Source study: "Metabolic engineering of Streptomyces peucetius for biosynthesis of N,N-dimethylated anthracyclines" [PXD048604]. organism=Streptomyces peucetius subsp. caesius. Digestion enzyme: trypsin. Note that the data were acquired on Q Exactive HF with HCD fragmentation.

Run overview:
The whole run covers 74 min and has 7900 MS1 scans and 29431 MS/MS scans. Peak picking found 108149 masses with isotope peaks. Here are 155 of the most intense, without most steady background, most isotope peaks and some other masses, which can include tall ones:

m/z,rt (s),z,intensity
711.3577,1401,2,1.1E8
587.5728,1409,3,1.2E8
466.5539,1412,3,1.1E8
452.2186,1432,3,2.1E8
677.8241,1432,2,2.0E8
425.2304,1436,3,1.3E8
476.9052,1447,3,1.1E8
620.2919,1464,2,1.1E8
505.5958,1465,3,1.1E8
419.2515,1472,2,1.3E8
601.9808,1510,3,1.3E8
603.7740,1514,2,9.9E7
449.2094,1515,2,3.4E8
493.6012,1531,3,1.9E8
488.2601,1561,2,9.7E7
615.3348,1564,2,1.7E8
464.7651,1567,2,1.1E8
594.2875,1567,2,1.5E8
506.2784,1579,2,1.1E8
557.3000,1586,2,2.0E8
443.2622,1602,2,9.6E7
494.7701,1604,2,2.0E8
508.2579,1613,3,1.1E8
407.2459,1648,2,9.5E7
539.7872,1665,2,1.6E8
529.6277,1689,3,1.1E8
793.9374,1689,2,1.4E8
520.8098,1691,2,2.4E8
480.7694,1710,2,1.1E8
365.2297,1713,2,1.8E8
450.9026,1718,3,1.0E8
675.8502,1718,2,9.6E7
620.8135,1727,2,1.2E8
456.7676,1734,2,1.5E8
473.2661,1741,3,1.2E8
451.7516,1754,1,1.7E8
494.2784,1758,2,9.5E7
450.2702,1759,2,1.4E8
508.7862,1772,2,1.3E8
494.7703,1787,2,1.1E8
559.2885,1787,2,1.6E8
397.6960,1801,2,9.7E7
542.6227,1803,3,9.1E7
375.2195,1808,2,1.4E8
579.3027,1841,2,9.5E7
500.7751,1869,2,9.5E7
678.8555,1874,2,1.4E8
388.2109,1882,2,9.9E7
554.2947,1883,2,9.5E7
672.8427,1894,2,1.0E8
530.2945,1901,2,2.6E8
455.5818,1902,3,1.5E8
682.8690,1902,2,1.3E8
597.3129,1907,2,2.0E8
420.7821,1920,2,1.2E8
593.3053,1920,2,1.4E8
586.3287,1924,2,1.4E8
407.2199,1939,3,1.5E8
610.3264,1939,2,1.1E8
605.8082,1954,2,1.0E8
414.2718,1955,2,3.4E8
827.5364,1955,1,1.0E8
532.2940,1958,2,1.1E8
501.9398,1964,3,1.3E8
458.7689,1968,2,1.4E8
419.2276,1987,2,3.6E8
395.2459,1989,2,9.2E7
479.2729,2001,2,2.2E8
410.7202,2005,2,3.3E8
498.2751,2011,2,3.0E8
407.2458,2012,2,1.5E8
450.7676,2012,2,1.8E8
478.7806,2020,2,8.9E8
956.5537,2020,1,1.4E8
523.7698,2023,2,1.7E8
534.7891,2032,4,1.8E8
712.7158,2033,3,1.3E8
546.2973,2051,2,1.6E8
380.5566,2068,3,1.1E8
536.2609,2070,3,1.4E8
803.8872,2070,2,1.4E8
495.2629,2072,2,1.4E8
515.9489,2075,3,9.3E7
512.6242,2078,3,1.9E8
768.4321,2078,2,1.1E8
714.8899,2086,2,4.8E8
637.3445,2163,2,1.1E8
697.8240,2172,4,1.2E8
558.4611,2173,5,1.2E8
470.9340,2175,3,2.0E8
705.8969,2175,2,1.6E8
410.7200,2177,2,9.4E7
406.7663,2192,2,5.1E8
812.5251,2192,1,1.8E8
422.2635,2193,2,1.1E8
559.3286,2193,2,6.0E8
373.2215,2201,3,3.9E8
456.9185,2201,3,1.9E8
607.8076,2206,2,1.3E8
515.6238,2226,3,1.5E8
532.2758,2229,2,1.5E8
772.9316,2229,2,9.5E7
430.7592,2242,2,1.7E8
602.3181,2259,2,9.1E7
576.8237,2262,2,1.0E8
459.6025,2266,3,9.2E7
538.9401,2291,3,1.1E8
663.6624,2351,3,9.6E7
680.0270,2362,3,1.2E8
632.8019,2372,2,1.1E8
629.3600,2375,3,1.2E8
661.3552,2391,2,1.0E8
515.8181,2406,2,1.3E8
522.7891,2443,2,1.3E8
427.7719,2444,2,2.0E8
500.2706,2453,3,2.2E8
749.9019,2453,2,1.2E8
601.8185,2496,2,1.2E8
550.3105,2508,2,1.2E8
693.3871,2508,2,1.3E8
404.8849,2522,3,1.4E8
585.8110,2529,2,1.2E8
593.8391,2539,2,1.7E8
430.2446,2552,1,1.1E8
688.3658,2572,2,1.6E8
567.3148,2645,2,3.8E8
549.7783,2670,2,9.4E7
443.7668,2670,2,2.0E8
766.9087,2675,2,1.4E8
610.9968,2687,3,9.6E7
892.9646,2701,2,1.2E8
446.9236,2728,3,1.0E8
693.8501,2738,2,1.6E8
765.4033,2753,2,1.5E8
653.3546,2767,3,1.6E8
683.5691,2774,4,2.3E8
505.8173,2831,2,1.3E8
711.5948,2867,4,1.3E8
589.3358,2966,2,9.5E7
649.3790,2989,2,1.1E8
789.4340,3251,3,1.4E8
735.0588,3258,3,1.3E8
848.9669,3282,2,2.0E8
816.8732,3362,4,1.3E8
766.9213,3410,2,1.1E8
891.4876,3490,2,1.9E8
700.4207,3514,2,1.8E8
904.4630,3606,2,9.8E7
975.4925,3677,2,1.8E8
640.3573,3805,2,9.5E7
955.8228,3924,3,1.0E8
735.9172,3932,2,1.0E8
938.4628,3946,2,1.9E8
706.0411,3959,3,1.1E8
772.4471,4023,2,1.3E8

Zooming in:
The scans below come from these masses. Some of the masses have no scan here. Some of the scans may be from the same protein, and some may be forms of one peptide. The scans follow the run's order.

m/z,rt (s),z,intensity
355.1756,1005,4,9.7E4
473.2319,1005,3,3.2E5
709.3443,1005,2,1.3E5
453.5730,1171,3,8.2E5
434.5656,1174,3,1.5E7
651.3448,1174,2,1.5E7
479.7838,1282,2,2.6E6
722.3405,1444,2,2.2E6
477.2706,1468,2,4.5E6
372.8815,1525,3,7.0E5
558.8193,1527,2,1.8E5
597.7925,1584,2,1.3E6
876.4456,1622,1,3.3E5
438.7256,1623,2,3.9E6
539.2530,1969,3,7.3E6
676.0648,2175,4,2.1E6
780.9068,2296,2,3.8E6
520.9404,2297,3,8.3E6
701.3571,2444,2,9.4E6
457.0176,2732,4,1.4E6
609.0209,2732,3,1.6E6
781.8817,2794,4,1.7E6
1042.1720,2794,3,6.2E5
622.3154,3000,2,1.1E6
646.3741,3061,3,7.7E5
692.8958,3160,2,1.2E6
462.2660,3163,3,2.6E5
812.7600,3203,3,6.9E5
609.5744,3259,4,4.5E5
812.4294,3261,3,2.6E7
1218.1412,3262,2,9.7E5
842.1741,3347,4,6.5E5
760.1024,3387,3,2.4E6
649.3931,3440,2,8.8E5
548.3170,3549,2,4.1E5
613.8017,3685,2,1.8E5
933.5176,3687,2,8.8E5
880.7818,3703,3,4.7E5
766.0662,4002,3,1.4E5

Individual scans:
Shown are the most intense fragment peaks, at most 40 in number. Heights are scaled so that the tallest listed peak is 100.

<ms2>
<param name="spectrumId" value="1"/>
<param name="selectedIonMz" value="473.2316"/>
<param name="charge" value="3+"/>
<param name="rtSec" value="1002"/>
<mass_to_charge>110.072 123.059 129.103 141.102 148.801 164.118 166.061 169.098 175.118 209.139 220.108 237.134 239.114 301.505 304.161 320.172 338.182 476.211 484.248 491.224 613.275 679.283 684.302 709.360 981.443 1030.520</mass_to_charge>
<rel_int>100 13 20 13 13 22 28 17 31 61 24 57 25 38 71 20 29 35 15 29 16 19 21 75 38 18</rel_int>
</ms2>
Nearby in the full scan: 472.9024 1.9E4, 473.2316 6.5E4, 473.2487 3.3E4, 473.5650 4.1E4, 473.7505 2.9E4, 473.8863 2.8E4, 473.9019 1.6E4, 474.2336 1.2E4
Likeliest peptide: VTHVPAEAHGDER (95%)
Protein: DinB family protein (OGH68_20350, A0ABY6I9Q2)
Annotated peaks: imm H (110.07); y2 (304.16); HV-CO internal (209.14); HV internal (237.13); y9 (981.44); y4 (476.21); y1 (175.12); b3 (338.18); y9^2+ (491.22); TH internal (239.11); y6 (684.30); b3-H2O (320.17); PA internal (169.10); y5 (613.28); PA-CO internal (141.10)

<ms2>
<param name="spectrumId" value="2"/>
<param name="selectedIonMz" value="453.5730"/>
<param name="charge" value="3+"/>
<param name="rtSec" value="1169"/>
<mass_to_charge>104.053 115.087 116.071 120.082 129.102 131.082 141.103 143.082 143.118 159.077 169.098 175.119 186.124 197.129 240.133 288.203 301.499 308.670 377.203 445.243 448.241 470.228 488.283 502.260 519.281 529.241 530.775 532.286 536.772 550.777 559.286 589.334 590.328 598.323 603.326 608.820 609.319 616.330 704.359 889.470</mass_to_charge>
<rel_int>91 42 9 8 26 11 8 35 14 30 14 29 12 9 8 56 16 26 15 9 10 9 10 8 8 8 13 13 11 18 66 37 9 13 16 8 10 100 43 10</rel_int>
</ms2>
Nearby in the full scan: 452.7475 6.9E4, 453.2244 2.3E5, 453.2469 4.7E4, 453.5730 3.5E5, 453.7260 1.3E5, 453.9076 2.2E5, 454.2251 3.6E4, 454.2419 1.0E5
Likeliest peptide: AAVGGNK(cam)DTAEIR (75%)
Annotated peaks: y10^2+ (559.29); y2 (288.20); y6 (704.36); a2 (115.09); y5 (589.33); b2 (143.08); y1 (175.12); y10-NH3^2+ (550.78); y9^2+ (530.78); y7 (889.47); y11^2+ 13C (609.32); y4 (488.28); y7^2+ (445.24); y11^2+ (608.82); y8^2+ (502.26)

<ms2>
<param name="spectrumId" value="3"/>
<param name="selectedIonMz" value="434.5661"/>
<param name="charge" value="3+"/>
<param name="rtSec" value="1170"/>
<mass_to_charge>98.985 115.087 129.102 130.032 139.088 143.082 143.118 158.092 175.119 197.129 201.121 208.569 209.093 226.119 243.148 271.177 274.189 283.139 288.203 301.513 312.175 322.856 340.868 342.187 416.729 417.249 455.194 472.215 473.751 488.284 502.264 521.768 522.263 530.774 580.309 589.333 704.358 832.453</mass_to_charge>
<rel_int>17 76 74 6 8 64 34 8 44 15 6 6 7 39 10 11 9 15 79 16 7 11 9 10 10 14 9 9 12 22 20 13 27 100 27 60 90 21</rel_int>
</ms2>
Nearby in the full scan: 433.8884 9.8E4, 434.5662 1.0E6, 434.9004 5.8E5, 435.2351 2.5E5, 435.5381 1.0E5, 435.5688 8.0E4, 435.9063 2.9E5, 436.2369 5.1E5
Likeliest peptide: AAVGGNKDTAEIR (99%)
Annotated peaks: y10^2+ (530.77); y6 (704.36); y2 (288.20); a2 (115.09); b2 (143.08); y5 (589.33); y1 (175.12); y10-NH3^2+ (522.26); y11^2+ (580.31); y4 (488.28); y7 (832.45); y9^2+ (502.26); y3 (417.25); y10-H2O^2+ (521.77); y8^2+ (473.75); y2-NH3 (271.18); y7^2+ (416.73); NK internal (243.15); y1-NH3 (158.09)

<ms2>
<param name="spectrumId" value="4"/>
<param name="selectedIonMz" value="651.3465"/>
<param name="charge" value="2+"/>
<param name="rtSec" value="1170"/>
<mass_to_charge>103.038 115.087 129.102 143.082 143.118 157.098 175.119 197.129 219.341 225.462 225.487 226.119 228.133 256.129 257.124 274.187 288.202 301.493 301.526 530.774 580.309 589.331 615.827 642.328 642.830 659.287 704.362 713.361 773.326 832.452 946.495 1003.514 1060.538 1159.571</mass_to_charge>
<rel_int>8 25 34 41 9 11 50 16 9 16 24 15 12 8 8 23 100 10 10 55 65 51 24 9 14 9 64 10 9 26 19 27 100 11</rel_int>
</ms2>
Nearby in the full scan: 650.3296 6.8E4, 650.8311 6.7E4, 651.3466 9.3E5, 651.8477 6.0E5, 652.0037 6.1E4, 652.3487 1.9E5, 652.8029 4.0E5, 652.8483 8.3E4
Same neutral mass as scan 3, at another charge and at about the same time. Recurring here: scan 3's b2, y1, y2, y5, y6, y7, y10^2+ and y11^2+.
Likeliest peptide: AAVGGNKDTAEIR (99%)
Annotated peaks: y10 (1060.54); y2 (288.20); y11^2+ (580.31); y6 (704.36); y10^2+ (530.77); y5 (589.33); y1 (175.12); b2 (143.08); VG-CO internal (129.10); y9 (1003.51); y7 (832.45); a2 (115.09); y12^2+ (615.83); y8 (946.50); p-NH3^2+ (642.83); AVG internal (228.13); VG internal (157.10); b8 (713.36)

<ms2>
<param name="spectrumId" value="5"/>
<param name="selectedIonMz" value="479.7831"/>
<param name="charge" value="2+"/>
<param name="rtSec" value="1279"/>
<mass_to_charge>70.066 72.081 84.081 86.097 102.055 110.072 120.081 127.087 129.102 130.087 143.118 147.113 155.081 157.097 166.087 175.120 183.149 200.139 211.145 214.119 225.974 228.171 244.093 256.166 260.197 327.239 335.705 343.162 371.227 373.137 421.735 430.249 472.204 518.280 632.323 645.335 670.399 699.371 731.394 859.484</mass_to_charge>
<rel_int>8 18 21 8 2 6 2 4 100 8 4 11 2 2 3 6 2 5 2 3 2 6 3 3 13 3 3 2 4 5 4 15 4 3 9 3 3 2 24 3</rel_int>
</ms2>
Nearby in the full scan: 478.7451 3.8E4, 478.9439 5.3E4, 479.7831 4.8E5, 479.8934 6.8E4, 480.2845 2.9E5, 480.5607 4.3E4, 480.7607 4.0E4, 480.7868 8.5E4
Likeliest peptide: VKVNEELK (99%)
Annotated peaks: y1-H2O (129.10); y6 (731.39); imm K-NH3 (84.08); imm V (72.08); y7^2+ (430.25); y2 (260.20); y1 (147.11); y5 (632.32); y1-NH3 (130.09); imm L/I (86.10); b2 (228.17); NEE internal (373.14); VNEE internal (472.20); y7-NH3^2+ (421.74); y3-H2O (371.23); y4 (518.28); NE internal (244.09); y7 (859.48); VN internal (214.12); b3 (327.24); VNE internal (343.16); imm E (102.06); b2-NH3 (211.15); b6 (699.37)

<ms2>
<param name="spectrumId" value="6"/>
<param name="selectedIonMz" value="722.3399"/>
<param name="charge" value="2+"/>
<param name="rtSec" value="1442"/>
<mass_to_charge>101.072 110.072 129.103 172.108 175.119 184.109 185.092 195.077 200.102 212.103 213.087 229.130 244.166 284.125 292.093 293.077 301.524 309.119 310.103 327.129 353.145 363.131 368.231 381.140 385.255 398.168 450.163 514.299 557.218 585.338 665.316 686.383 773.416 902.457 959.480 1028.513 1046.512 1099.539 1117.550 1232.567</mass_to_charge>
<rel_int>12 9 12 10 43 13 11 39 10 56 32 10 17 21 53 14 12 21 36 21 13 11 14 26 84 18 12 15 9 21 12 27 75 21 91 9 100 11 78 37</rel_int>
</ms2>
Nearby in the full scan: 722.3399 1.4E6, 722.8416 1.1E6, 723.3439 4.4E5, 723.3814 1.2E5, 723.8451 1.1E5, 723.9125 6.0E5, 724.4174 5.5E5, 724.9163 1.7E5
Likeliest peptide: NPDASGESTAEPLR (99%)
Protein: WYL domain-containing protein (OGH68_06835, A0ABY6I2K8)
Annotated peaks: y10 (1046.51); y9 (959.48); y3 (385.26); y11 (1117.55); y7 (773.42); b2 (212.10); y1 (175.12); b2-NH3 (195.08); y12 (1232.57); b3-NH3 (310.10); PD internal (213.09); y6 (686.38); b4-NH3 (381.14); PDA internal (284.13); y8 (902.46); y5 (585.34); b3-H2O (309.12); b3 (327.13); b4 (398.17); y4 (514.30); y3-NH3 (368.23); a2 (184.11); y13^2+ (665.32); y11-H2O (1099.54); PD-CO internal (185.09); PDASGE internal (557.22)

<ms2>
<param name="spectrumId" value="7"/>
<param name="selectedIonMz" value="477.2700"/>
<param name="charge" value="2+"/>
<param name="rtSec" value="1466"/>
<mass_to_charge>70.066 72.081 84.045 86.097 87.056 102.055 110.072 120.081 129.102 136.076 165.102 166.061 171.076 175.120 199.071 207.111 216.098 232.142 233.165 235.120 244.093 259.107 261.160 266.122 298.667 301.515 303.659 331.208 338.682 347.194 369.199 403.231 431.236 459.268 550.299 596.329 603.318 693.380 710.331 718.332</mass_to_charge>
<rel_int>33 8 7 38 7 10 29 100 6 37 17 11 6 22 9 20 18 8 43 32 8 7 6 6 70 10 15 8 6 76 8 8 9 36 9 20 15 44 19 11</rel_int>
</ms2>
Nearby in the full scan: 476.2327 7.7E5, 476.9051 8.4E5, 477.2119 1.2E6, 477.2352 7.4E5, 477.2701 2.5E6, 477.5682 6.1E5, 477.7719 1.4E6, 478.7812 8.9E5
Likeliest peptide: FLPHQVGR (99%)
Annotated peaks: imm F (120.08); y6^2+ (347.19); y5^2+ (298.67); y6 (693.38); a2 (233.17); imm L/I (86.10); y4 (459.27); imm P (70.07); PH internal (235.12); imm H (110.07); y1 (175.12); y5 (596.33); b5-NH3^2+ (303.66); imm V (72.08); y2 (232.14); y3 (331.21); imm Q-NH3 (84.05); y6-NH3^2+ (338.68); b2 (261.16)

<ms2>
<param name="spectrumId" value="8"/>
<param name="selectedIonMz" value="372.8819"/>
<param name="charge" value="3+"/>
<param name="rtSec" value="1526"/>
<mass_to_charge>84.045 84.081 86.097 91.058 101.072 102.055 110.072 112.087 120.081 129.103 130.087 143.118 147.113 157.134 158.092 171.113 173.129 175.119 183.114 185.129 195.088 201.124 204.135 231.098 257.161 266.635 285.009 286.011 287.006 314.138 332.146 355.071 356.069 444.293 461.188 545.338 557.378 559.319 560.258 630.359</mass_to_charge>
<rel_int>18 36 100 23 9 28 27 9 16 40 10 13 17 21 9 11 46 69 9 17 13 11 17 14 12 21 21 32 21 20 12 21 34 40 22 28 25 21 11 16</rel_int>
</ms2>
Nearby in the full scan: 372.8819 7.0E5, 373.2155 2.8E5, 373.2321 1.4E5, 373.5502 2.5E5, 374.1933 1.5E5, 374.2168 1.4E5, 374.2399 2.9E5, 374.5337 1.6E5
Likeliest peptide: HGHEVLAVVR (99%)
Annotated peaks: imm L/I (86.10); y1 (175.12); y4 (444.29); imm E (102.06); imm H (110.07); y5 (557.38); b4 (461.19); b3-H2O (314.14); imm E-H2O (84.05); b4^2+ (231.10); b2 (195.09); y2-NH3 (257.16); b3 (332.15); b5 (560.26); imm R-NH3 (112.09); y1-NH3 (158.09)

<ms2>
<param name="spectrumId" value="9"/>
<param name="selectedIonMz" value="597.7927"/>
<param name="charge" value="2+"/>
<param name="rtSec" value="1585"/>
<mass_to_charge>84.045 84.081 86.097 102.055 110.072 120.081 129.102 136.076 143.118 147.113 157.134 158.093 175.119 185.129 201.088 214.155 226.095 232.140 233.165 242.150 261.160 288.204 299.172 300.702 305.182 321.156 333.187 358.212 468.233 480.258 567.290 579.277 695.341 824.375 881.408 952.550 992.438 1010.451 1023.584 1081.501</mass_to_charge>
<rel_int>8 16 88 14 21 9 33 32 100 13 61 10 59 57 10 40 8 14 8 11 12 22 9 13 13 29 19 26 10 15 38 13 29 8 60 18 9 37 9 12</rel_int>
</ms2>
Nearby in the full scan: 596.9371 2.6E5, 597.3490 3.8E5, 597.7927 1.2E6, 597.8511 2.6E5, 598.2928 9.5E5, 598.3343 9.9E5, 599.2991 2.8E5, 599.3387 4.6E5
Likeliest peptide: LAEGEQSFTGR (99%)
Annotated peaks: imm L/I (86.10); a2 (157.13); y8 (881.41); y1 (175.12); b2 (185.13); y5 (567.29); y9 (1010.45); y6 (695.34); y3 (333.19); y4 (480.26); y2 (232.14); imm E (102.06); y10 (1081.50); y1-NH3 (158.09); AE internal (201.09); imm F (120.08); y9-H2O (992.44); y7 (824.38); imm E-H2O (84.05)

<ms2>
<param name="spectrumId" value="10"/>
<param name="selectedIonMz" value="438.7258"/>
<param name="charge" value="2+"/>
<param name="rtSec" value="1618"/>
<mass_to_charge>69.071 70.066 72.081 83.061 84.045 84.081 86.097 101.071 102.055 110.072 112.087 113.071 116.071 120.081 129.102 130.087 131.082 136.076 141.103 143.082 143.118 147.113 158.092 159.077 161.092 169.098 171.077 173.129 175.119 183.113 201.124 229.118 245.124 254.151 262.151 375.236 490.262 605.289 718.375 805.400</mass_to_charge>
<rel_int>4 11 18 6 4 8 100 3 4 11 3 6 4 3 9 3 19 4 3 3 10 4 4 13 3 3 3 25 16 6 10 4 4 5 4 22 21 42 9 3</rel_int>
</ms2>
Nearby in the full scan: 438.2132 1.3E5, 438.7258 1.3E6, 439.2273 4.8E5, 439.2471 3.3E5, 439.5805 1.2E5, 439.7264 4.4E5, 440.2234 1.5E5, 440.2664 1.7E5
Likeliest peptide: ASIDDLSR (99%)
Annotated peaks: imm L/I (86.10); y5 (605.29); SI-CO internal (173.13); y3 (375.24); y4 (490.26); a2 (131.08); y1 (175.12); b2 (159.08); SI internal (201.12); y6 (718.38); SI-H2O internal (183.11); b3-H2O (254.15); y1-NH3 (158.09); ID internal (229.12); y2 (262.15); y2-NH3 (245.12); y7 (805.40); imm R-NH3 (112.09)

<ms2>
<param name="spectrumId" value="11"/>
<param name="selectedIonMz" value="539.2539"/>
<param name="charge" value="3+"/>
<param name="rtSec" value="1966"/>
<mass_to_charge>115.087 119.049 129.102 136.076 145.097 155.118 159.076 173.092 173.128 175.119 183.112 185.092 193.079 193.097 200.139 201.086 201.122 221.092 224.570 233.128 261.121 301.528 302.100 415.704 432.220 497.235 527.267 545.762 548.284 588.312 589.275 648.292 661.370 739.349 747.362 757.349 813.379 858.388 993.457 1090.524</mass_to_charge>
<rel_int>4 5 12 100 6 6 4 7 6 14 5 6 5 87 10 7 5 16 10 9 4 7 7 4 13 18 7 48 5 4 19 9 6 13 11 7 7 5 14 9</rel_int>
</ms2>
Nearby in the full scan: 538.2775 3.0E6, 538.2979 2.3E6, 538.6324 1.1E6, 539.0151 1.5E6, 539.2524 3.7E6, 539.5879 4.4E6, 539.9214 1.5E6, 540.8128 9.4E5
Likeliest peptide: no confident match

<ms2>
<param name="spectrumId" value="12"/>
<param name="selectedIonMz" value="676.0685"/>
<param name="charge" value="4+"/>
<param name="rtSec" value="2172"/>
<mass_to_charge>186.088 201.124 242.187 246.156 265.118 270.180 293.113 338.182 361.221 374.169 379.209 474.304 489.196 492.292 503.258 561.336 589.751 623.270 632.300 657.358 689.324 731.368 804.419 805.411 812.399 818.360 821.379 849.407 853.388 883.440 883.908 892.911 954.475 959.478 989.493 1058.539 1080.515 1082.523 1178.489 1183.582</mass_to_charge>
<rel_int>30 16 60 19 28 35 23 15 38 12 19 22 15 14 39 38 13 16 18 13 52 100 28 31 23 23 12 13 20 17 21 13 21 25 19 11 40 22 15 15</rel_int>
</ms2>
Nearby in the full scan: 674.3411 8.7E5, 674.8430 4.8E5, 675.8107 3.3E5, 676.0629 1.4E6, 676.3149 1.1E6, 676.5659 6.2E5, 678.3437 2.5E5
Likeliest peptide: GALHITEQDDERGGAFSVEGEGAEAR (90%)
Annotated peaks: y7 (689.32); y5 (503.26); GGA internal (186.09); y8 (818.36); b17-H2O^2+ (883.91); y2 (246.16); b4 (379.21); y6 (632.30); b5 (492.29); b17^2+ (892.91); b16^2+ (849.41)

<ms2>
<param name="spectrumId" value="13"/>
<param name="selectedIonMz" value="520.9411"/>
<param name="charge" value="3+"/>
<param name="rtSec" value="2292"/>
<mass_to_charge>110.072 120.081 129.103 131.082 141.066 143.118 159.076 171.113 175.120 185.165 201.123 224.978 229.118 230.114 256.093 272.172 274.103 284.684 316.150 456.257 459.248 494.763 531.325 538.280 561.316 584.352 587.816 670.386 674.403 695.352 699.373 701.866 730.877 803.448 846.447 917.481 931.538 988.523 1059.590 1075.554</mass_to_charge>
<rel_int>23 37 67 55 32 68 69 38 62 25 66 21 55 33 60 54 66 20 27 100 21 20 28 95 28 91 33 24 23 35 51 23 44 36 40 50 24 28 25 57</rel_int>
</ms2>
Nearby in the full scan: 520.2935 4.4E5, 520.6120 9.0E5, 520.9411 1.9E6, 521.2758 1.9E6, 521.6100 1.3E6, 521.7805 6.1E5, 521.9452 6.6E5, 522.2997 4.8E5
Likeliest peptide: ASDLVSAAFDKPSPR (99%)
Annotated peaks: y4 (456.26); y10^2+ (538.28); y5 (584.35); b2 (159.08); DL-CO internal (201.12); b3 (274.10); y1 (175.12); b3-H2O (256.09); y10 (1075.55); a2 (131.08); DL internal (229.12); y2 (272.17); y6 (699.37); y8 (917.48); y7 (846.45); imm F (120.08); SAA internal (230.11); y11^2+ (587.82); b2-H2O (141.07); y9 (988.52); SDL internal (316.15); y13^2+ (701.87); y8^2+ (459.25); y9^2+ (494.76)

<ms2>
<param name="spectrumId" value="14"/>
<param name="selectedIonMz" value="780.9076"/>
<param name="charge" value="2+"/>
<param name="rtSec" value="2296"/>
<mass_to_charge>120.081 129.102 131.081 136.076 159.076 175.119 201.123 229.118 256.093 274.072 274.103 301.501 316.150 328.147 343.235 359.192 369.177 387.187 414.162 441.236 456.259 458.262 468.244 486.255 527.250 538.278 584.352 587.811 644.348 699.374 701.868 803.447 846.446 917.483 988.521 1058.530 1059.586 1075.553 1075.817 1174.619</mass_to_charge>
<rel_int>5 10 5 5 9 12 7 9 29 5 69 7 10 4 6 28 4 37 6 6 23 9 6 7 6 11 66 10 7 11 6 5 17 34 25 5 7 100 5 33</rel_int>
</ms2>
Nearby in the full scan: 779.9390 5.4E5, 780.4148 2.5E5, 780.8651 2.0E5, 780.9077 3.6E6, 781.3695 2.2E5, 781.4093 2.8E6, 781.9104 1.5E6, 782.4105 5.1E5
Same neutral mass as scan 13, in a different charge state and at about the same time. Shared peaks include scan 13's y6, y7, y8, y9, y10, y10^2+, y11^2+ and y13^2+.
Likeliest peptide: ASDLVSAAFDKPSPR (99%)
Annotated peaks: y10 (1075.55); b3 (274.10); y5 (584.35); b4 (387.19); y8 (917.48); y11 (1174.62); b3-H2O (256.09); a4 (359.19); y9 (988.52); y4 (456.26); y7 (846.45); y1 (175.12); y10^2+ (538.28); y6 (699.37); SDL internal (316.15); y11^2+ (587.81); DL internal (229.12); a5 (458.26); b2 (159.08); y12^2+ (644.35); b5 (486.26); DL-CO internal (201.12); y13^2+ (701.87); b5-H2O (468.24); y10-NH3 (1058.53); a2 (131.08); imm F (120.08); b4-H2O (369.18)

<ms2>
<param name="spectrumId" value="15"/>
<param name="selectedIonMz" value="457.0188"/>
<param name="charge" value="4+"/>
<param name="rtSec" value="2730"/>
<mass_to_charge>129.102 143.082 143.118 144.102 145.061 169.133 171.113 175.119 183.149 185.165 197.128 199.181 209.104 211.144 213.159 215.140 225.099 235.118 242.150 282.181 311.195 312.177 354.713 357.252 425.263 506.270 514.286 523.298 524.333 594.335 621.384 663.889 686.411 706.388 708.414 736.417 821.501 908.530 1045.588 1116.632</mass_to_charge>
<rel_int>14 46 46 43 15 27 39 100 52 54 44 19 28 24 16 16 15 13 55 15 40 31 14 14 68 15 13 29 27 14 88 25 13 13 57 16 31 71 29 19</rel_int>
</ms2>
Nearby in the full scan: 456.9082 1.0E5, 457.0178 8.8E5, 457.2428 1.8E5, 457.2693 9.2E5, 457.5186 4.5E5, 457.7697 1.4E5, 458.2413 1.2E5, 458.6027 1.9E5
Likeliest peptide: AAVLGSPIAHSLSPVLHR (99%)
Protein: Shikimate dehydrogenase (OGH68_06135, A0ABY6I2F7)
Annotated peaks: y1 (175.12); y5 (621.38); y8 (908.53); y3 (425.26); y6 (708.41); b3 (242.15); VL-CO internal (185.17); PI-CO internal (183.15); b2 (143.08); AV-CO internal (143.12); PV internal (197.13); y5^2+ (311.20); AV internal (171.11); y7 (821.50); y2 (312.18); y9 (1045.59); y9^2+ (523.30); AH internal (209.10); y4 (524.33); PV-CO internal (169.13); y12^2+ (663.89); PI internal (211.14); y10 (1116.63); VL internal (213.16); GS internal (145.06); PIAHS internal (506.27); HS internal (225.10); PIA internal (282.18); y6^2+ (354.71)

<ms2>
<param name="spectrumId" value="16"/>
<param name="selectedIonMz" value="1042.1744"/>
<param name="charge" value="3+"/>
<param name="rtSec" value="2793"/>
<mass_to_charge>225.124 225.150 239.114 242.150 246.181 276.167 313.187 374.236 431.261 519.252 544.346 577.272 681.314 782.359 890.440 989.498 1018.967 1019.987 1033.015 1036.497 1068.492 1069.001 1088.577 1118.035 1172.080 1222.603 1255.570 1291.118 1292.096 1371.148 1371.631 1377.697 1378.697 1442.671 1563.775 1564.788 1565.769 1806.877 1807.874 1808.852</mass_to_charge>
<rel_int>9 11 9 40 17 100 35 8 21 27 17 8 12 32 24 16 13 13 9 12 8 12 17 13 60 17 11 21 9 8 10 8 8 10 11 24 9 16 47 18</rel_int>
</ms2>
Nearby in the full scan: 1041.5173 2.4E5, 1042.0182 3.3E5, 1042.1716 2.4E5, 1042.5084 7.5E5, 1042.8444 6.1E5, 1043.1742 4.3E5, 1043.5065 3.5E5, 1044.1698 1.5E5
Likeliest peptide: LQAAC(cam)HTPYFRPYTNTDVVGC(cam)ELGGAVK (90%)
Annotated peaks: y21^2+ (1172.08); b2 (242.15); b3 (313.19); b7 (782.36); y9 (890.44); y23^2+ (1291.12); y5 (431.26); y11 (1088.58); y2 (246.18); y22^2+ (1222.60); y6 (544.35); b17^2+ (1018.97); b19^2+ (1118.04); b18^2+ 13C (1069.00); p-NH3^3+ (1036.50); b6 (681.31); y19-H2O^2+ (1033.02); b2-NH3 (225.12); HT internal (239.11); b18^2+ (1068.49); y24^2+ (1371.15); y4 (374.24)

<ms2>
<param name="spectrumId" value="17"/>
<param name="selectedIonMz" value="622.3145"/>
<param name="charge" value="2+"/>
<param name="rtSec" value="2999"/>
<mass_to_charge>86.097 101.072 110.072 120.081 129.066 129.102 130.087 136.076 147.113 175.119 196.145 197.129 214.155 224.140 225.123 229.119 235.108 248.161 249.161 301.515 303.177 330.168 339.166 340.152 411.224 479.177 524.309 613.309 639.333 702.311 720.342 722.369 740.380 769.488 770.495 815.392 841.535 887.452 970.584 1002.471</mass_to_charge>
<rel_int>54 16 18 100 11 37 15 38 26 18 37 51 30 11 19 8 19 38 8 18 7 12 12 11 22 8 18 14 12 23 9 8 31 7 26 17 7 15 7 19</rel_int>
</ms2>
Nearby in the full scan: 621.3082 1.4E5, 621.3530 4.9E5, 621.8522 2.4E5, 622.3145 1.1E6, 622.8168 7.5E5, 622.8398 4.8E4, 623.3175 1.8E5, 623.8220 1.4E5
Likeliest peptide: QLDFTDLYTK (99%)
Annotated peaks: imm F (120.08); imm L/I (86.10); y2 (248.16); imm Y (136.08); y1-H2O (129.10); y6 (740.38); a2 (214.16); y1 (147.11); b6-H2O (702.31); y3 (411.22); y8 (1002.47); b2-NH3 (225.12); y4 (524.31); b7-H2O (815.39); a1 (101.07); y1-NH3 (130.09); y7 (887.45); p-H2O^2+ (613.31); TDL internal (330.17); b3-H2O (339.17); y5 (639.33); b2-H2O (224.14); b3-NH3 (340.15); LD internal (229.12); DFTD internal (479.18); y6-H2O (722.37)

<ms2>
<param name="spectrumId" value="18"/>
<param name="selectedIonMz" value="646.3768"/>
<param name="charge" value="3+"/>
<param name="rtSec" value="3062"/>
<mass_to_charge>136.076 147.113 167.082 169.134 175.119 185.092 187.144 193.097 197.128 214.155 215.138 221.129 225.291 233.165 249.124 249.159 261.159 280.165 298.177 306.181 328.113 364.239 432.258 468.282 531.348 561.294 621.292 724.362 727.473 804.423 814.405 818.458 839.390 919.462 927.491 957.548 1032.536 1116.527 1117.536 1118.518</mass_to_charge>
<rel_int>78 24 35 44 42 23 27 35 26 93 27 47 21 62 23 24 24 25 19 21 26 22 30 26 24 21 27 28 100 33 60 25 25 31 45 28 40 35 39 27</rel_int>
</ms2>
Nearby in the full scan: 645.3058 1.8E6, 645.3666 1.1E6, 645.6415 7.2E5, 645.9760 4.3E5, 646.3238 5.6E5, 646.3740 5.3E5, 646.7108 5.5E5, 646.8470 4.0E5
Likeliest peptide: LGTADRAELPSVPVTVALK (90%)
Annotated peaks: y7 (727.47); b8 (814.41); b9 (927.49); y5 (531.35); y1 (147.11); y7^2+ (364.24)

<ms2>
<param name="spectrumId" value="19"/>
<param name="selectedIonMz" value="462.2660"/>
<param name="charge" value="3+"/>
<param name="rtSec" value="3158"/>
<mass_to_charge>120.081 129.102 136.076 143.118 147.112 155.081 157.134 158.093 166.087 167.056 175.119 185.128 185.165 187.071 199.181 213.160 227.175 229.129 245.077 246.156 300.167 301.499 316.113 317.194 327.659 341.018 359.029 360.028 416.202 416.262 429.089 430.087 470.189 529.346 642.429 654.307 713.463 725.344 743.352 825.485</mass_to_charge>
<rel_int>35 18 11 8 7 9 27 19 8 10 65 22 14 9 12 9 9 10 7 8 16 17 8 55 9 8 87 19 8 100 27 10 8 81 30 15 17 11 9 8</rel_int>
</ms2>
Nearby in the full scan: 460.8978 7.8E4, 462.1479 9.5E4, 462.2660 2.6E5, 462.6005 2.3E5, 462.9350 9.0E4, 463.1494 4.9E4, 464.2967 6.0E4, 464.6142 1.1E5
Likeliest peptide: LAADEATALLVAAR (99%)
Protein: WYL domain-containing protein (OGH68_06835, A0ABY6I2K8)
Annotated peaks: y4 (416.26); y5 (529.35); y1 (175.12); y3 (317.19); y6 (642.43); a2 (157.13); b2 (185.13); y1-NH3 (158.09); y7 (713.46); y3-NH3 (300.17); b7-H2O (654.31); LV-CO internal (185.17); LL-CO internal (199.18); b8-H2O (725.34); y2-NH3 (229.13); AD internal (187.07); LL internal (227.18); b8 (743.35); LV internal (213.16); ADE internal (316.11); y2 (246.16); DE internal (245.08)

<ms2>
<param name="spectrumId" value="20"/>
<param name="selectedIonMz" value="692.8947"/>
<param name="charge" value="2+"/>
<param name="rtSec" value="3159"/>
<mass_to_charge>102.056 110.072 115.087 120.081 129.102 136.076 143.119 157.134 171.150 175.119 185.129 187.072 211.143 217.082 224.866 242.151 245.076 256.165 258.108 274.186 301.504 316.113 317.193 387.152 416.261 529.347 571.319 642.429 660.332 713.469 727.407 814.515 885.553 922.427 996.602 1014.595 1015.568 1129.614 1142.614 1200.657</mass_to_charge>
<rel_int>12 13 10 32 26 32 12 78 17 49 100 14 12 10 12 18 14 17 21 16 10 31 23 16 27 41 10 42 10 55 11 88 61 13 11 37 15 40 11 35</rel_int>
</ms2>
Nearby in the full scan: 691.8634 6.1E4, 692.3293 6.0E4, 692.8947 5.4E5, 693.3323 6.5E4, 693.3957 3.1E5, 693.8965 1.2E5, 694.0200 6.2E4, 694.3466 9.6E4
Same neutral mass as scan 19, in a different charge state and at about the same time. Shared peaks include scan 19's b2, y1, y3, y4, y5, y6 and y7.
Likeliest peptide: LAADEATALLVAAR (99%)
Protein: WYL domain-containing protein (OGH68_06835, A0ABY6I2K8)
Annotated peaks: b2 (185.13); y8 (814.52); a2 (157.13); y9 (885.55); y7 (713.47); y1 (175.12); y6 (642.43); y5 (529.35); y11 (1129.61); y10 (1014.60); y12 (1200.66); ADE internal (316.11); y4 (416.26); y3 (317.19); AAD internal (258.11); VAA internal (242.15); b3 (256.17); AADE internal (387.15); DE internal (245.08); AD internal (187.07); imm E (102.06); DE-CO internal (217.08)

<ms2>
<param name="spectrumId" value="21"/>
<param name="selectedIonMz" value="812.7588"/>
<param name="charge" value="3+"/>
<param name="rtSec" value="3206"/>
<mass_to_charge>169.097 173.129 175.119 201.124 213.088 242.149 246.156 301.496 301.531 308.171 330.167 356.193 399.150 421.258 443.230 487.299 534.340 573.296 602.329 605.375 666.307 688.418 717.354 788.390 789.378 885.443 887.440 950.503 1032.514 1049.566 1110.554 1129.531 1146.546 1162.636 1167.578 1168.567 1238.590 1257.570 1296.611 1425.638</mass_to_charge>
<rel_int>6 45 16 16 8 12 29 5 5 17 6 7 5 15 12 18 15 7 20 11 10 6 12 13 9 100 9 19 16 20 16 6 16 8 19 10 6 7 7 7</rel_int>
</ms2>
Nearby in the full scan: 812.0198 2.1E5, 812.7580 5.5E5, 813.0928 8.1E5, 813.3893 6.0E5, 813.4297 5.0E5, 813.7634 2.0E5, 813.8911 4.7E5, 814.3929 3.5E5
Likeliest peptide: VAHLIATN(deam)EVLQNFPADDLQAR (95%)
Annotated peaks: y8 (885.44); y2 (246.16); y5 (602.33); b10 (1049.57); b9 (950.50); y4 (487.30); b3 (308.17); y10 (1146.55); y1 (175.12); y9 (1032.51); b5 (534.34); b4 (421.26); y7 (788.39); y8^2+ (443.23); LQ internal (242.15); y6 (717.35); b6 (605.38); b11 (1162.64); LQN internal (356.19); y11-NH3 (1257.57); y10-NH3 (1129.53); b7-H2O (688.42); PA internal (169.10); PADD internal (399.15)

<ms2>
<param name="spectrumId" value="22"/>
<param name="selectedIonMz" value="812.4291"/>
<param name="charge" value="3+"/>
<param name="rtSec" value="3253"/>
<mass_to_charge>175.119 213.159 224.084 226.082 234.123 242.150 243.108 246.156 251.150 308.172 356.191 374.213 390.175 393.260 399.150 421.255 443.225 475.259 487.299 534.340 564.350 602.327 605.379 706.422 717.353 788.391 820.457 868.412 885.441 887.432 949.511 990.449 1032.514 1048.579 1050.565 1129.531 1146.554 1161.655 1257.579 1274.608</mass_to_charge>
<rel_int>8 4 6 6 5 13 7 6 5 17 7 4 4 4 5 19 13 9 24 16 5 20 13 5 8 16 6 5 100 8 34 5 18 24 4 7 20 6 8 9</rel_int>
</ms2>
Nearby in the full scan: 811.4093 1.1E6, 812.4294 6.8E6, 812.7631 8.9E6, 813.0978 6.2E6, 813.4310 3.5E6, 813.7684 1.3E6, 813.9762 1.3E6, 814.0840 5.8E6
Relative to scan 21, this peptide measures about 0.99 Da lighter. Recurring here: that scan's y4, y5, y6, y7, y8, y8^2+, y9 and y10. Moved by the same mass: scan 21's b9 to 949.51, b10 to 1048.58, b11 to 1161.66.
Likeliest peptide: VAHLIATNEVLQNFPADDLQAR (99%)
Annotated peaks: y8 (885.44); b9 (949.51); b10 (1048.58); y4 (487.30); y10 (1146.55); y5 (602.33); b4 (421.26); y9 (1032.51); b3 (308.17); b5 (534.34); y7 (788.39); y8^2+ (443.23); LQ internal (242.15); b6 (605.38); b9^2+ (475.26); y11 (1274.61); y6 (717.35); y1 (175.12); y11-NH3 (1257.58); QN internal (243.11); y10-NH3 (1129.53); LQN internal (356.19); b11 (1161.66); y2 (246.16); b7 (706.42); PADD internal (399.15); y8-NH3 (868.41); HL internal (251.15); VL internal (213.16); QNF internal (390.18); y3 (374.21); a4 (393.26)

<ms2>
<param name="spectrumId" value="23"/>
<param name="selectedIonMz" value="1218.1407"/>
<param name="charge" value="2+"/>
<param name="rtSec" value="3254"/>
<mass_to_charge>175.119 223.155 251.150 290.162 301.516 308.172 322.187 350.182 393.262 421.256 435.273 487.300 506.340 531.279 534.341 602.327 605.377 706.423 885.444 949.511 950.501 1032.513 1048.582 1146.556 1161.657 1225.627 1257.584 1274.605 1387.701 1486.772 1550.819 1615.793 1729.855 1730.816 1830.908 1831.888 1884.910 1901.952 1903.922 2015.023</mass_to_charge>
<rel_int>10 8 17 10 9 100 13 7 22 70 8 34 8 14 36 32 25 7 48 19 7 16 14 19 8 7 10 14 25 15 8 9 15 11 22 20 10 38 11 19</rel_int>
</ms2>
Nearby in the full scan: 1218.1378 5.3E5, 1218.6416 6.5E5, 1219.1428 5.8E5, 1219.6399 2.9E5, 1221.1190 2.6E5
Same neutral mass as scan 22, in a different charge state and at about the same time. Recurring here: that scan's b11, y1, y4, y5, y8, y9, y10 and y11.
Likeliest peptide: VAHLIATNEVLQNFPADDLQAR (99%)
Annotated peaks: b3 (308.17); b4 (421.26); y8 (885.44); y17 (1901.95); b5 (534.34); y4 (487.30); y5 (602.33); y12 (1387.70); b6 (605.38); y16 (1830.91); a4 (393.26); y10 (1146.56); b9 (949.51); y18 (2015.02); HL internal (251.15); y9 (1032.51); y15 (1729.86); y13 (1486.77); b10 (1048.58); y11 (1274.61); AHL internal (322.19); b3-H2O (290.16); y17-NH3 (1884.91); y1 (175.12); y11-NH3 (1257.58); HL-CO internal (223.16); AHLI internal (435.27); b11 (1161.66); b7 (706.42)

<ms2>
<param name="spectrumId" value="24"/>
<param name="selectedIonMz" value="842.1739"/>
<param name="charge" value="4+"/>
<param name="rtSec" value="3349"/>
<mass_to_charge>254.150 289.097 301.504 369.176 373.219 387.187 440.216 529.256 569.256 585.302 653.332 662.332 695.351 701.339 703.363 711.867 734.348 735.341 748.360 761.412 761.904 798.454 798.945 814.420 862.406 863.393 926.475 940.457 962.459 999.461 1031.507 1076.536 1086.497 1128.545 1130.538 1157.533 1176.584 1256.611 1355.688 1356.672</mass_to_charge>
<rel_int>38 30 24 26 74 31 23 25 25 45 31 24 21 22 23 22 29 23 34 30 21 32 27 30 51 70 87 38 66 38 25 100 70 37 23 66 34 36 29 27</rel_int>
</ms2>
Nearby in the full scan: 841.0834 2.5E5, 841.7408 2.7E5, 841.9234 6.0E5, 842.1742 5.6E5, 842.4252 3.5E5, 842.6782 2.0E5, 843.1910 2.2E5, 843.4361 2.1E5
Likeliest peptide: GTLDAEPPLTWRDDAAVTVVVASHNYPDTPR as its M+2 isotope (90%)
Annotated peaks: y25^3+ (926.48); y3 (373.22); y9 (1086.50); y10 (1157.53); y7 (862.41); y5 (585.30); y8 (999.46); b3-H2O (254.15); y11 (1256.61); y21-NH3^2+ (1176.58); y6 (748.36); b4 (387.19); y12 (1355.69); b4-H2O (369.18); b29^3+ (1031.51); b6-H2O (569.26); b5-H2O (440.22)

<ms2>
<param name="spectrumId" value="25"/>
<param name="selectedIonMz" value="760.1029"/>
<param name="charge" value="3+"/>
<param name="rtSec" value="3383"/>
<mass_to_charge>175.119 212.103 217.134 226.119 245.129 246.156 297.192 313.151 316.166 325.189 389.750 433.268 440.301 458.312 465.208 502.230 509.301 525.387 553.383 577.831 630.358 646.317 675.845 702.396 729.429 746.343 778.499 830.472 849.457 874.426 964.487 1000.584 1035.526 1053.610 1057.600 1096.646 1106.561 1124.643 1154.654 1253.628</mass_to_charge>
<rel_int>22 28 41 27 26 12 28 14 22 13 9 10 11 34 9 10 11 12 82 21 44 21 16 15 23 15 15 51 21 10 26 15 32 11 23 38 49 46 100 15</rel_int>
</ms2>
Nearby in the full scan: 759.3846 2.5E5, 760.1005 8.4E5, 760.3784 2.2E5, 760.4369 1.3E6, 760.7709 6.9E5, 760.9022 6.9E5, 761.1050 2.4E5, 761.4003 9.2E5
Likeliest peptide: RLGLLPQSSTAPGGITVGDLVAR (99%)
Annotated peaks: y12 (1154.65); b5 (553.38); y8 (830.47); b11 (1124.64); y6 (630.36); a11 (1096.65); y4 (458.31); PGG internal (212.10); PQ internal (226.12); y7 (729.43); y11 (1057.60); y1 (175.12); y12^2+ (577.83); y10 (1000.58); b7 (778.50); PQS internal (313.15); PGGI internal (325.19); a5 (525.39); y2 (246.16); b10 (1053.61); b4 (440.30); b8^2+ (433.27); b7^2+ (389.75)
Likely co-fragmented peptide: GIPFAADFSQQIAR, 2+, precursor 760.90. Ions: y7 (849.46); y8 (964.49); y9 (1035.53); y10 (1106.56); y11 (1253.63)

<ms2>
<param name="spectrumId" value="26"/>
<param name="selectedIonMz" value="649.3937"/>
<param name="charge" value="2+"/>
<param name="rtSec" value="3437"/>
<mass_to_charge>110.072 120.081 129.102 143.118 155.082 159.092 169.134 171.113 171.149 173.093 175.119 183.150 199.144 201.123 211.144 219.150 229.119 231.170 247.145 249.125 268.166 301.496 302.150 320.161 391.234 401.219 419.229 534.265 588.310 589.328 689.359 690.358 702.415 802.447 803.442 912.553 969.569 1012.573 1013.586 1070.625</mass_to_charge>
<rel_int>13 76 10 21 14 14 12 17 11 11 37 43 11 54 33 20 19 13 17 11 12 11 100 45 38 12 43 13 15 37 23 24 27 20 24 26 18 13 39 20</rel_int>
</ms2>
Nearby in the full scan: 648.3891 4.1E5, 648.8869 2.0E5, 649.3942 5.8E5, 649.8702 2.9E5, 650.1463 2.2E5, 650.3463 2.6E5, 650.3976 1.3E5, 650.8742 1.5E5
Likeliest peptide: GLLPLLTSSAPAR as its M+2 isotope (90%)
Annotated peaks: y1 (175.12); y7 13C (690.36); y7 (689.36); a2 (143.12); y8 (802.45); b2 (171.11); y6 (588.31); y10 (1012.57)

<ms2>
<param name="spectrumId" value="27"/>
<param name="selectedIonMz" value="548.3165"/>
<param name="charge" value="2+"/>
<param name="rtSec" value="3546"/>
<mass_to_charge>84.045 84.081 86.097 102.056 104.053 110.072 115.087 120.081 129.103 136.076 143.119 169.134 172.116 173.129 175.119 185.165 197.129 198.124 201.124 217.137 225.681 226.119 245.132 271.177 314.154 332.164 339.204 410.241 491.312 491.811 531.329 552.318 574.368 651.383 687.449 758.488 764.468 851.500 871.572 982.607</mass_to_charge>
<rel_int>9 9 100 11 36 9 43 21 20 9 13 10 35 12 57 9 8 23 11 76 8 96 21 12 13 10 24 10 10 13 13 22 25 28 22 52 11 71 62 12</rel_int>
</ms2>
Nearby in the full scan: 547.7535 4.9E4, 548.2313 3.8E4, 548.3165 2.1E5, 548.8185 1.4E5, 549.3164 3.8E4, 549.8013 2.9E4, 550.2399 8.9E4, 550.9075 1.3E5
Likeliest peptide: MLSLVTYLR (99%)
Protein: WYL domain-containing protein (OGH68_06835, A0ABY6I2K8)
Annotated peaks: imm L/I (86.10); a2 (217.14); y7 (851.50); y1 (175.12); imm M (104.05); y5 (651.38); y4 (552.32); b2 (245.13); b3-H2O (314.15); y2-NH3 (271.18); LS-CO internal (173.13); y6 (764.47); LS internal (201.12); b3 (332.16); imm Y (136.08)

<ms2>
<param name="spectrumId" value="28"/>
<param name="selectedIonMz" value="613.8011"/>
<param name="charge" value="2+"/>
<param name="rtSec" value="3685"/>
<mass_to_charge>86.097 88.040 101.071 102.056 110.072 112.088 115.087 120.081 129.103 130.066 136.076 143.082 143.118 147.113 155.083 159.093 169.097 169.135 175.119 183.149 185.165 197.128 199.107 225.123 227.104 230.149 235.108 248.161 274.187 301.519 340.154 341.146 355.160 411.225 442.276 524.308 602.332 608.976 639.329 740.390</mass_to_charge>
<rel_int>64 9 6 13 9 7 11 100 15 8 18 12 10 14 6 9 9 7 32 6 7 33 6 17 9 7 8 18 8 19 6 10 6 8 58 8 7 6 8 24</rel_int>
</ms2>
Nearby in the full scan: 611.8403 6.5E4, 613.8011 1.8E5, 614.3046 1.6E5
Against scan 17, the neutral mass is about 17.03 Da lighter. Recurring here: that scan's y1, y2, y3, y4, y5 and y6.
Likeliest peptide: (pyro)-QLDFTDLYTK (99%)
Annotated peaks: imm F (120.08); imm L/I (86.10); a2 (197.13); y6 (740.39); imm Y (136.08); y2 (248.16); b2 (225.12); y1-H2O (129.10); y1 (147.11); imm D (88.04); y3 (411.23); y4 (524.31); y5 (639.33); y2-H2O (230.15); imm Q (101.07); b3 (340.15)

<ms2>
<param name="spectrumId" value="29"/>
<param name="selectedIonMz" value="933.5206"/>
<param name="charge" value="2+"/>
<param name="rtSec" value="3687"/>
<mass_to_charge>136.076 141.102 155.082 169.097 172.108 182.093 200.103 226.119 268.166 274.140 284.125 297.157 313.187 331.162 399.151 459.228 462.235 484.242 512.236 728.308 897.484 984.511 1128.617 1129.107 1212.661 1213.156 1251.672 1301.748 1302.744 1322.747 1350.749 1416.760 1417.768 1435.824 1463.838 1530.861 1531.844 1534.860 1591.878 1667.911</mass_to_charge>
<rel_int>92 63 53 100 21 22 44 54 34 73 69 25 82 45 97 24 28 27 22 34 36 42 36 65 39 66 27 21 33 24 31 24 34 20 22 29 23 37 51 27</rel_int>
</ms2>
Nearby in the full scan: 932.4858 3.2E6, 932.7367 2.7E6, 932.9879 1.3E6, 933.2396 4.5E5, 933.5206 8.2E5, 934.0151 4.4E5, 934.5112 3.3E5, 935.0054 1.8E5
Likeliest peptide: unassigned

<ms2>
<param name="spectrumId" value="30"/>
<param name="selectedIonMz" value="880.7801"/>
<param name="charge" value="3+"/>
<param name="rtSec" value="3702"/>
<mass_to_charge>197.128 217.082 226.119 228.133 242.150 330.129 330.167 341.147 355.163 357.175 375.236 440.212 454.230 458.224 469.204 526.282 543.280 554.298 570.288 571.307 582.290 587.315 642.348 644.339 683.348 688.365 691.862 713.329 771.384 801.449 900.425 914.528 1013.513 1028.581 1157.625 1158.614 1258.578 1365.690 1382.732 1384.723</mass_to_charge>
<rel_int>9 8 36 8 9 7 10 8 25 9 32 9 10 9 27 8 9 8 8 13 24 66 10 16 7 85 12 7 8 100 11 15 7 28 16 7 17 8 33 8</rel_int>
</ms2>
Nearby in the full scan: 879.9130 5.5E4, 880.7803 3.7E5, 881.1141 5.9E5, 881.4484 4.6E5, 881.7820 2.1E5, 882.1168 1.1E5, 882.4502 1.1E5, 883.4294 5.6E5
Likeliest peptide: AAVSELAEELNMPQENLITPDTVR (99%)
Annotated peaks: y7 (801.45); y6 (688.37); y5 (587.32); PQ internal (226.12); y12 (1382.73); y3 (375.24); y9 (1028.58); PQEN internal (469.20); PQE internal (355.16); PQENL internal (582.29); b12 (1258.58); y10 (1157.63); y8 (914.53); b6 (571.31); y12^2+ (691.86); b9 (900.43); SEL internal (330.17); b7 (642.35); b3 (242.15); b5 (458.22); ELN internal (357.18); b5-H2O (440.21); y5-NH3 (570.29); y12-NH3 (1365.69); LN internal (228.13); SE internal (217.08); b8 (771.38); y12-NH3^2+ (683.35); b10 (1013.51); AEE internal (330.13)

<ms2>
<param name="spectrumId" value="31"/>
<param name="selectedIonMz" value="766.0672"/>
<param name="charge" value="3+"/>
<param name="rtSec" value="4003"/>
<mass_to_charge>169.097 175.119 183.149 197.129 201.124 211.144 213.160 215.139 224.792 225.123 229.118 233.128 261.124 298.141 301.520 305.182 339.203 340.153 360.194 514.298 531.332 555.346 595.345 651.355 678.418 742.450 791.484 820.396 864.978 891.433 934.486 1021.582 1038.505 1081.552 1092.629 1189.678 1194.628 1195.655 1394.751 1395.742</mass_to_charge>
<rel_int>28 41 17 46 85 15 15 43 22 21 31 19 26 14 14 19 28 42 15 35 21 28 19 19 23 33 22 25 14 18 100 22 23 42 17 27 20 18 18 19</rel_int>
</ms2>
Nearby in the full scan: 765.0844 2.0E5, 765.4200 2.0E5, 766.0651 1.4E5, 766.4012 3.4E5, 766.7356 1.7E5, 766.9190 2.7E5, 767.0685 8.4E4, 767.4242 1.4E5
Likeliest peptide: EIDANPYVSLLFPWHPLER (90%)
Protein: Pyridoxine/pyridoxamine 5'-phosphate oxidase (pdxH, A0ABY6IL88)
Annotated peaks: y7 (934.49); a2 (215.14); y8 (1081.55); b3-H2O (340.15); y1 (175.12); y4 (514.30); b2-H2O (225.12); y9 (1194.63); y5 (651.36); y11 (1394.75)
Likely co-fragmented peptide: DLDPAETLFIIASK, 2+, precursor 766.92. Ions: b2 (229.12); y3 (305.18); y6 (678.42); y9 (1021.58); y10 (1092.63); y11 (1189.68)

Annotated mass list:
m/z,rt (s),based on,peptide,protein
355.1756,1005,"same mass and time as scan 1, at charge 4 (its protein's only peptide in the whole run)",VTHVPAEAHGDER,DinB family protein (A0ABY6I9Q2) (rests on one peptide)
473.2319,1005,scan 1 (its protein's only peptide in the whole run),VTHVPAEAHGDER,DinB family protein (A0ABY6I9Q2) (rests on one peptide)
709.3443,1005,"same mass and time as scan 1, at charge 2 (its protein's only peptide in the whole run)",VTHVPAEAHGDER,DinB family protein (A0ABY6I9Q2) (rests on one peptide)
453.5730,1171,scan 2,AAVGGNK(cam)DTAEIR (uncertain),-
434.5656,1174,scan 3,AAVGGNKDTAEIR,-
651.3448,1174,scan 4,AAVGGNKDTAEIR,-
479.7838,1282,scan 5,VKVNEELK,-
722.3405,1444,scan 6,NPDASGESTAEPLR,WYL domain-containing protein (A0ABY6I2K8)
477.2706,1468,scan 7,FLPHQVGR,-
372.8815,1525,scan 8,HGHEVLAVVR,-
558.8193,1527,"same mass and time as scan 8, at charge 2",HGHEVLAVVR,-
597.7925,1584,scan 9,LAEGEQSFTGR,-
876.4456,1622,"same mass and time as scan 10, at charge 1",ASIDDLSR,-
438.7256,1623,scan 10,ASIDDLSR,-
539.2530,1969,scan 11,unknown,-
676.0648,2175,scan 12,GALHITEQDDERGGAFSVEGEGAEAR,-
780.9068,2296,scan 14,ASDLVSAAFDKPSPR,-
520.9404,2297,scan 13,ASDLVSAAFDKPSPR,-
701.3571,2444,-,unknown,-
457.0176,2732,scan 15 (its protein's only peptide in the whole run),AAVLGSPIAHSLSPVLHR,Shikimate dehydrogenase (A0ABY6I2F7) (rests on one peptide)
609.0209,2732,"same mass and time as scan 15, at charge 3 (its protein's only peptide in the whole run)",AAVLGSPIAHSLSPVLHR,Shikimate dehydrogenase (A0ABY6I2F7) (rests on one peptide)
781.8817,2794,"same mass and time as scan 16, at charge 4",LQAAC(cam)HTPYFRPYTNTDVVGC(cam)ELGGAVK,-
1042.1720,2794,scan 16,LQAAC(cam)HTPYFRPYTNTDVVGC(cam)ELGGAVK,-
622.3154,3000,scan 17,QLDFTDLYTK,-
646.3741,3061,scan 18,LGTADRAELPSVPVTVALK,-
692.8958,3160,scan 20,LAADEATALLVAAR,WYL domain-containing protein (A0ABY6I2K8)
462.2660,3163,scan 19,LAADEATALLVAAR,WYL domain-containing protein (A0ABY6I2K8)
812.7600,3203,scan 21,VAHLIATN(deam)EVLQNFPADDLQAR,-
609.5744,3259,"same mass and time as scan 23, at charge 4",VAHLIATNEVLQNFPADDLQAR,-
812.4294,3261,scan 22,VAHLIATNEVLQNFPADDLQAR,-
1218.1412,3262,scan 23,VAHLIATNEVLQNFPADDLQAR,-
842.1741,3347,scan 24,GTLDAEPPLTWRDDAAVTVVVASHNYPDTPR as its M+2 isotope,-
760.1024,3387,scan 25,RLGLLPQSSTAPGGITVGDLVAR,-
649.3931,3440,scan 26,GLLPLLTSSAPAR as its M+2 isotope,-
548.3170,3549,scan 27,MLSLVTYLR,WYL domain-containing protein (A0ABY6I2K8)
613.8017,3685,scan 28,(pyro)-QLDFTDLYTK,-
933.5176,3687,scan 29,unknown,-
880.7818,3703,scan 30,AAVSELAEELNMPQENLITPDTVR,-
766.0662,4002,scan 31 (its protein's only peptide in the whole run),EIDANPYVSLLFPWHPLER,pdxH (rests on one peptide)

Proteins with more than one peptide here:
- Scans 6, 19, 20 and 27: 3 peptides of WYL domain-containing protein (OGH68_06835, A0ABY6I2K8). These scans cover residues 12-20 and 74-101 of its 334 residues.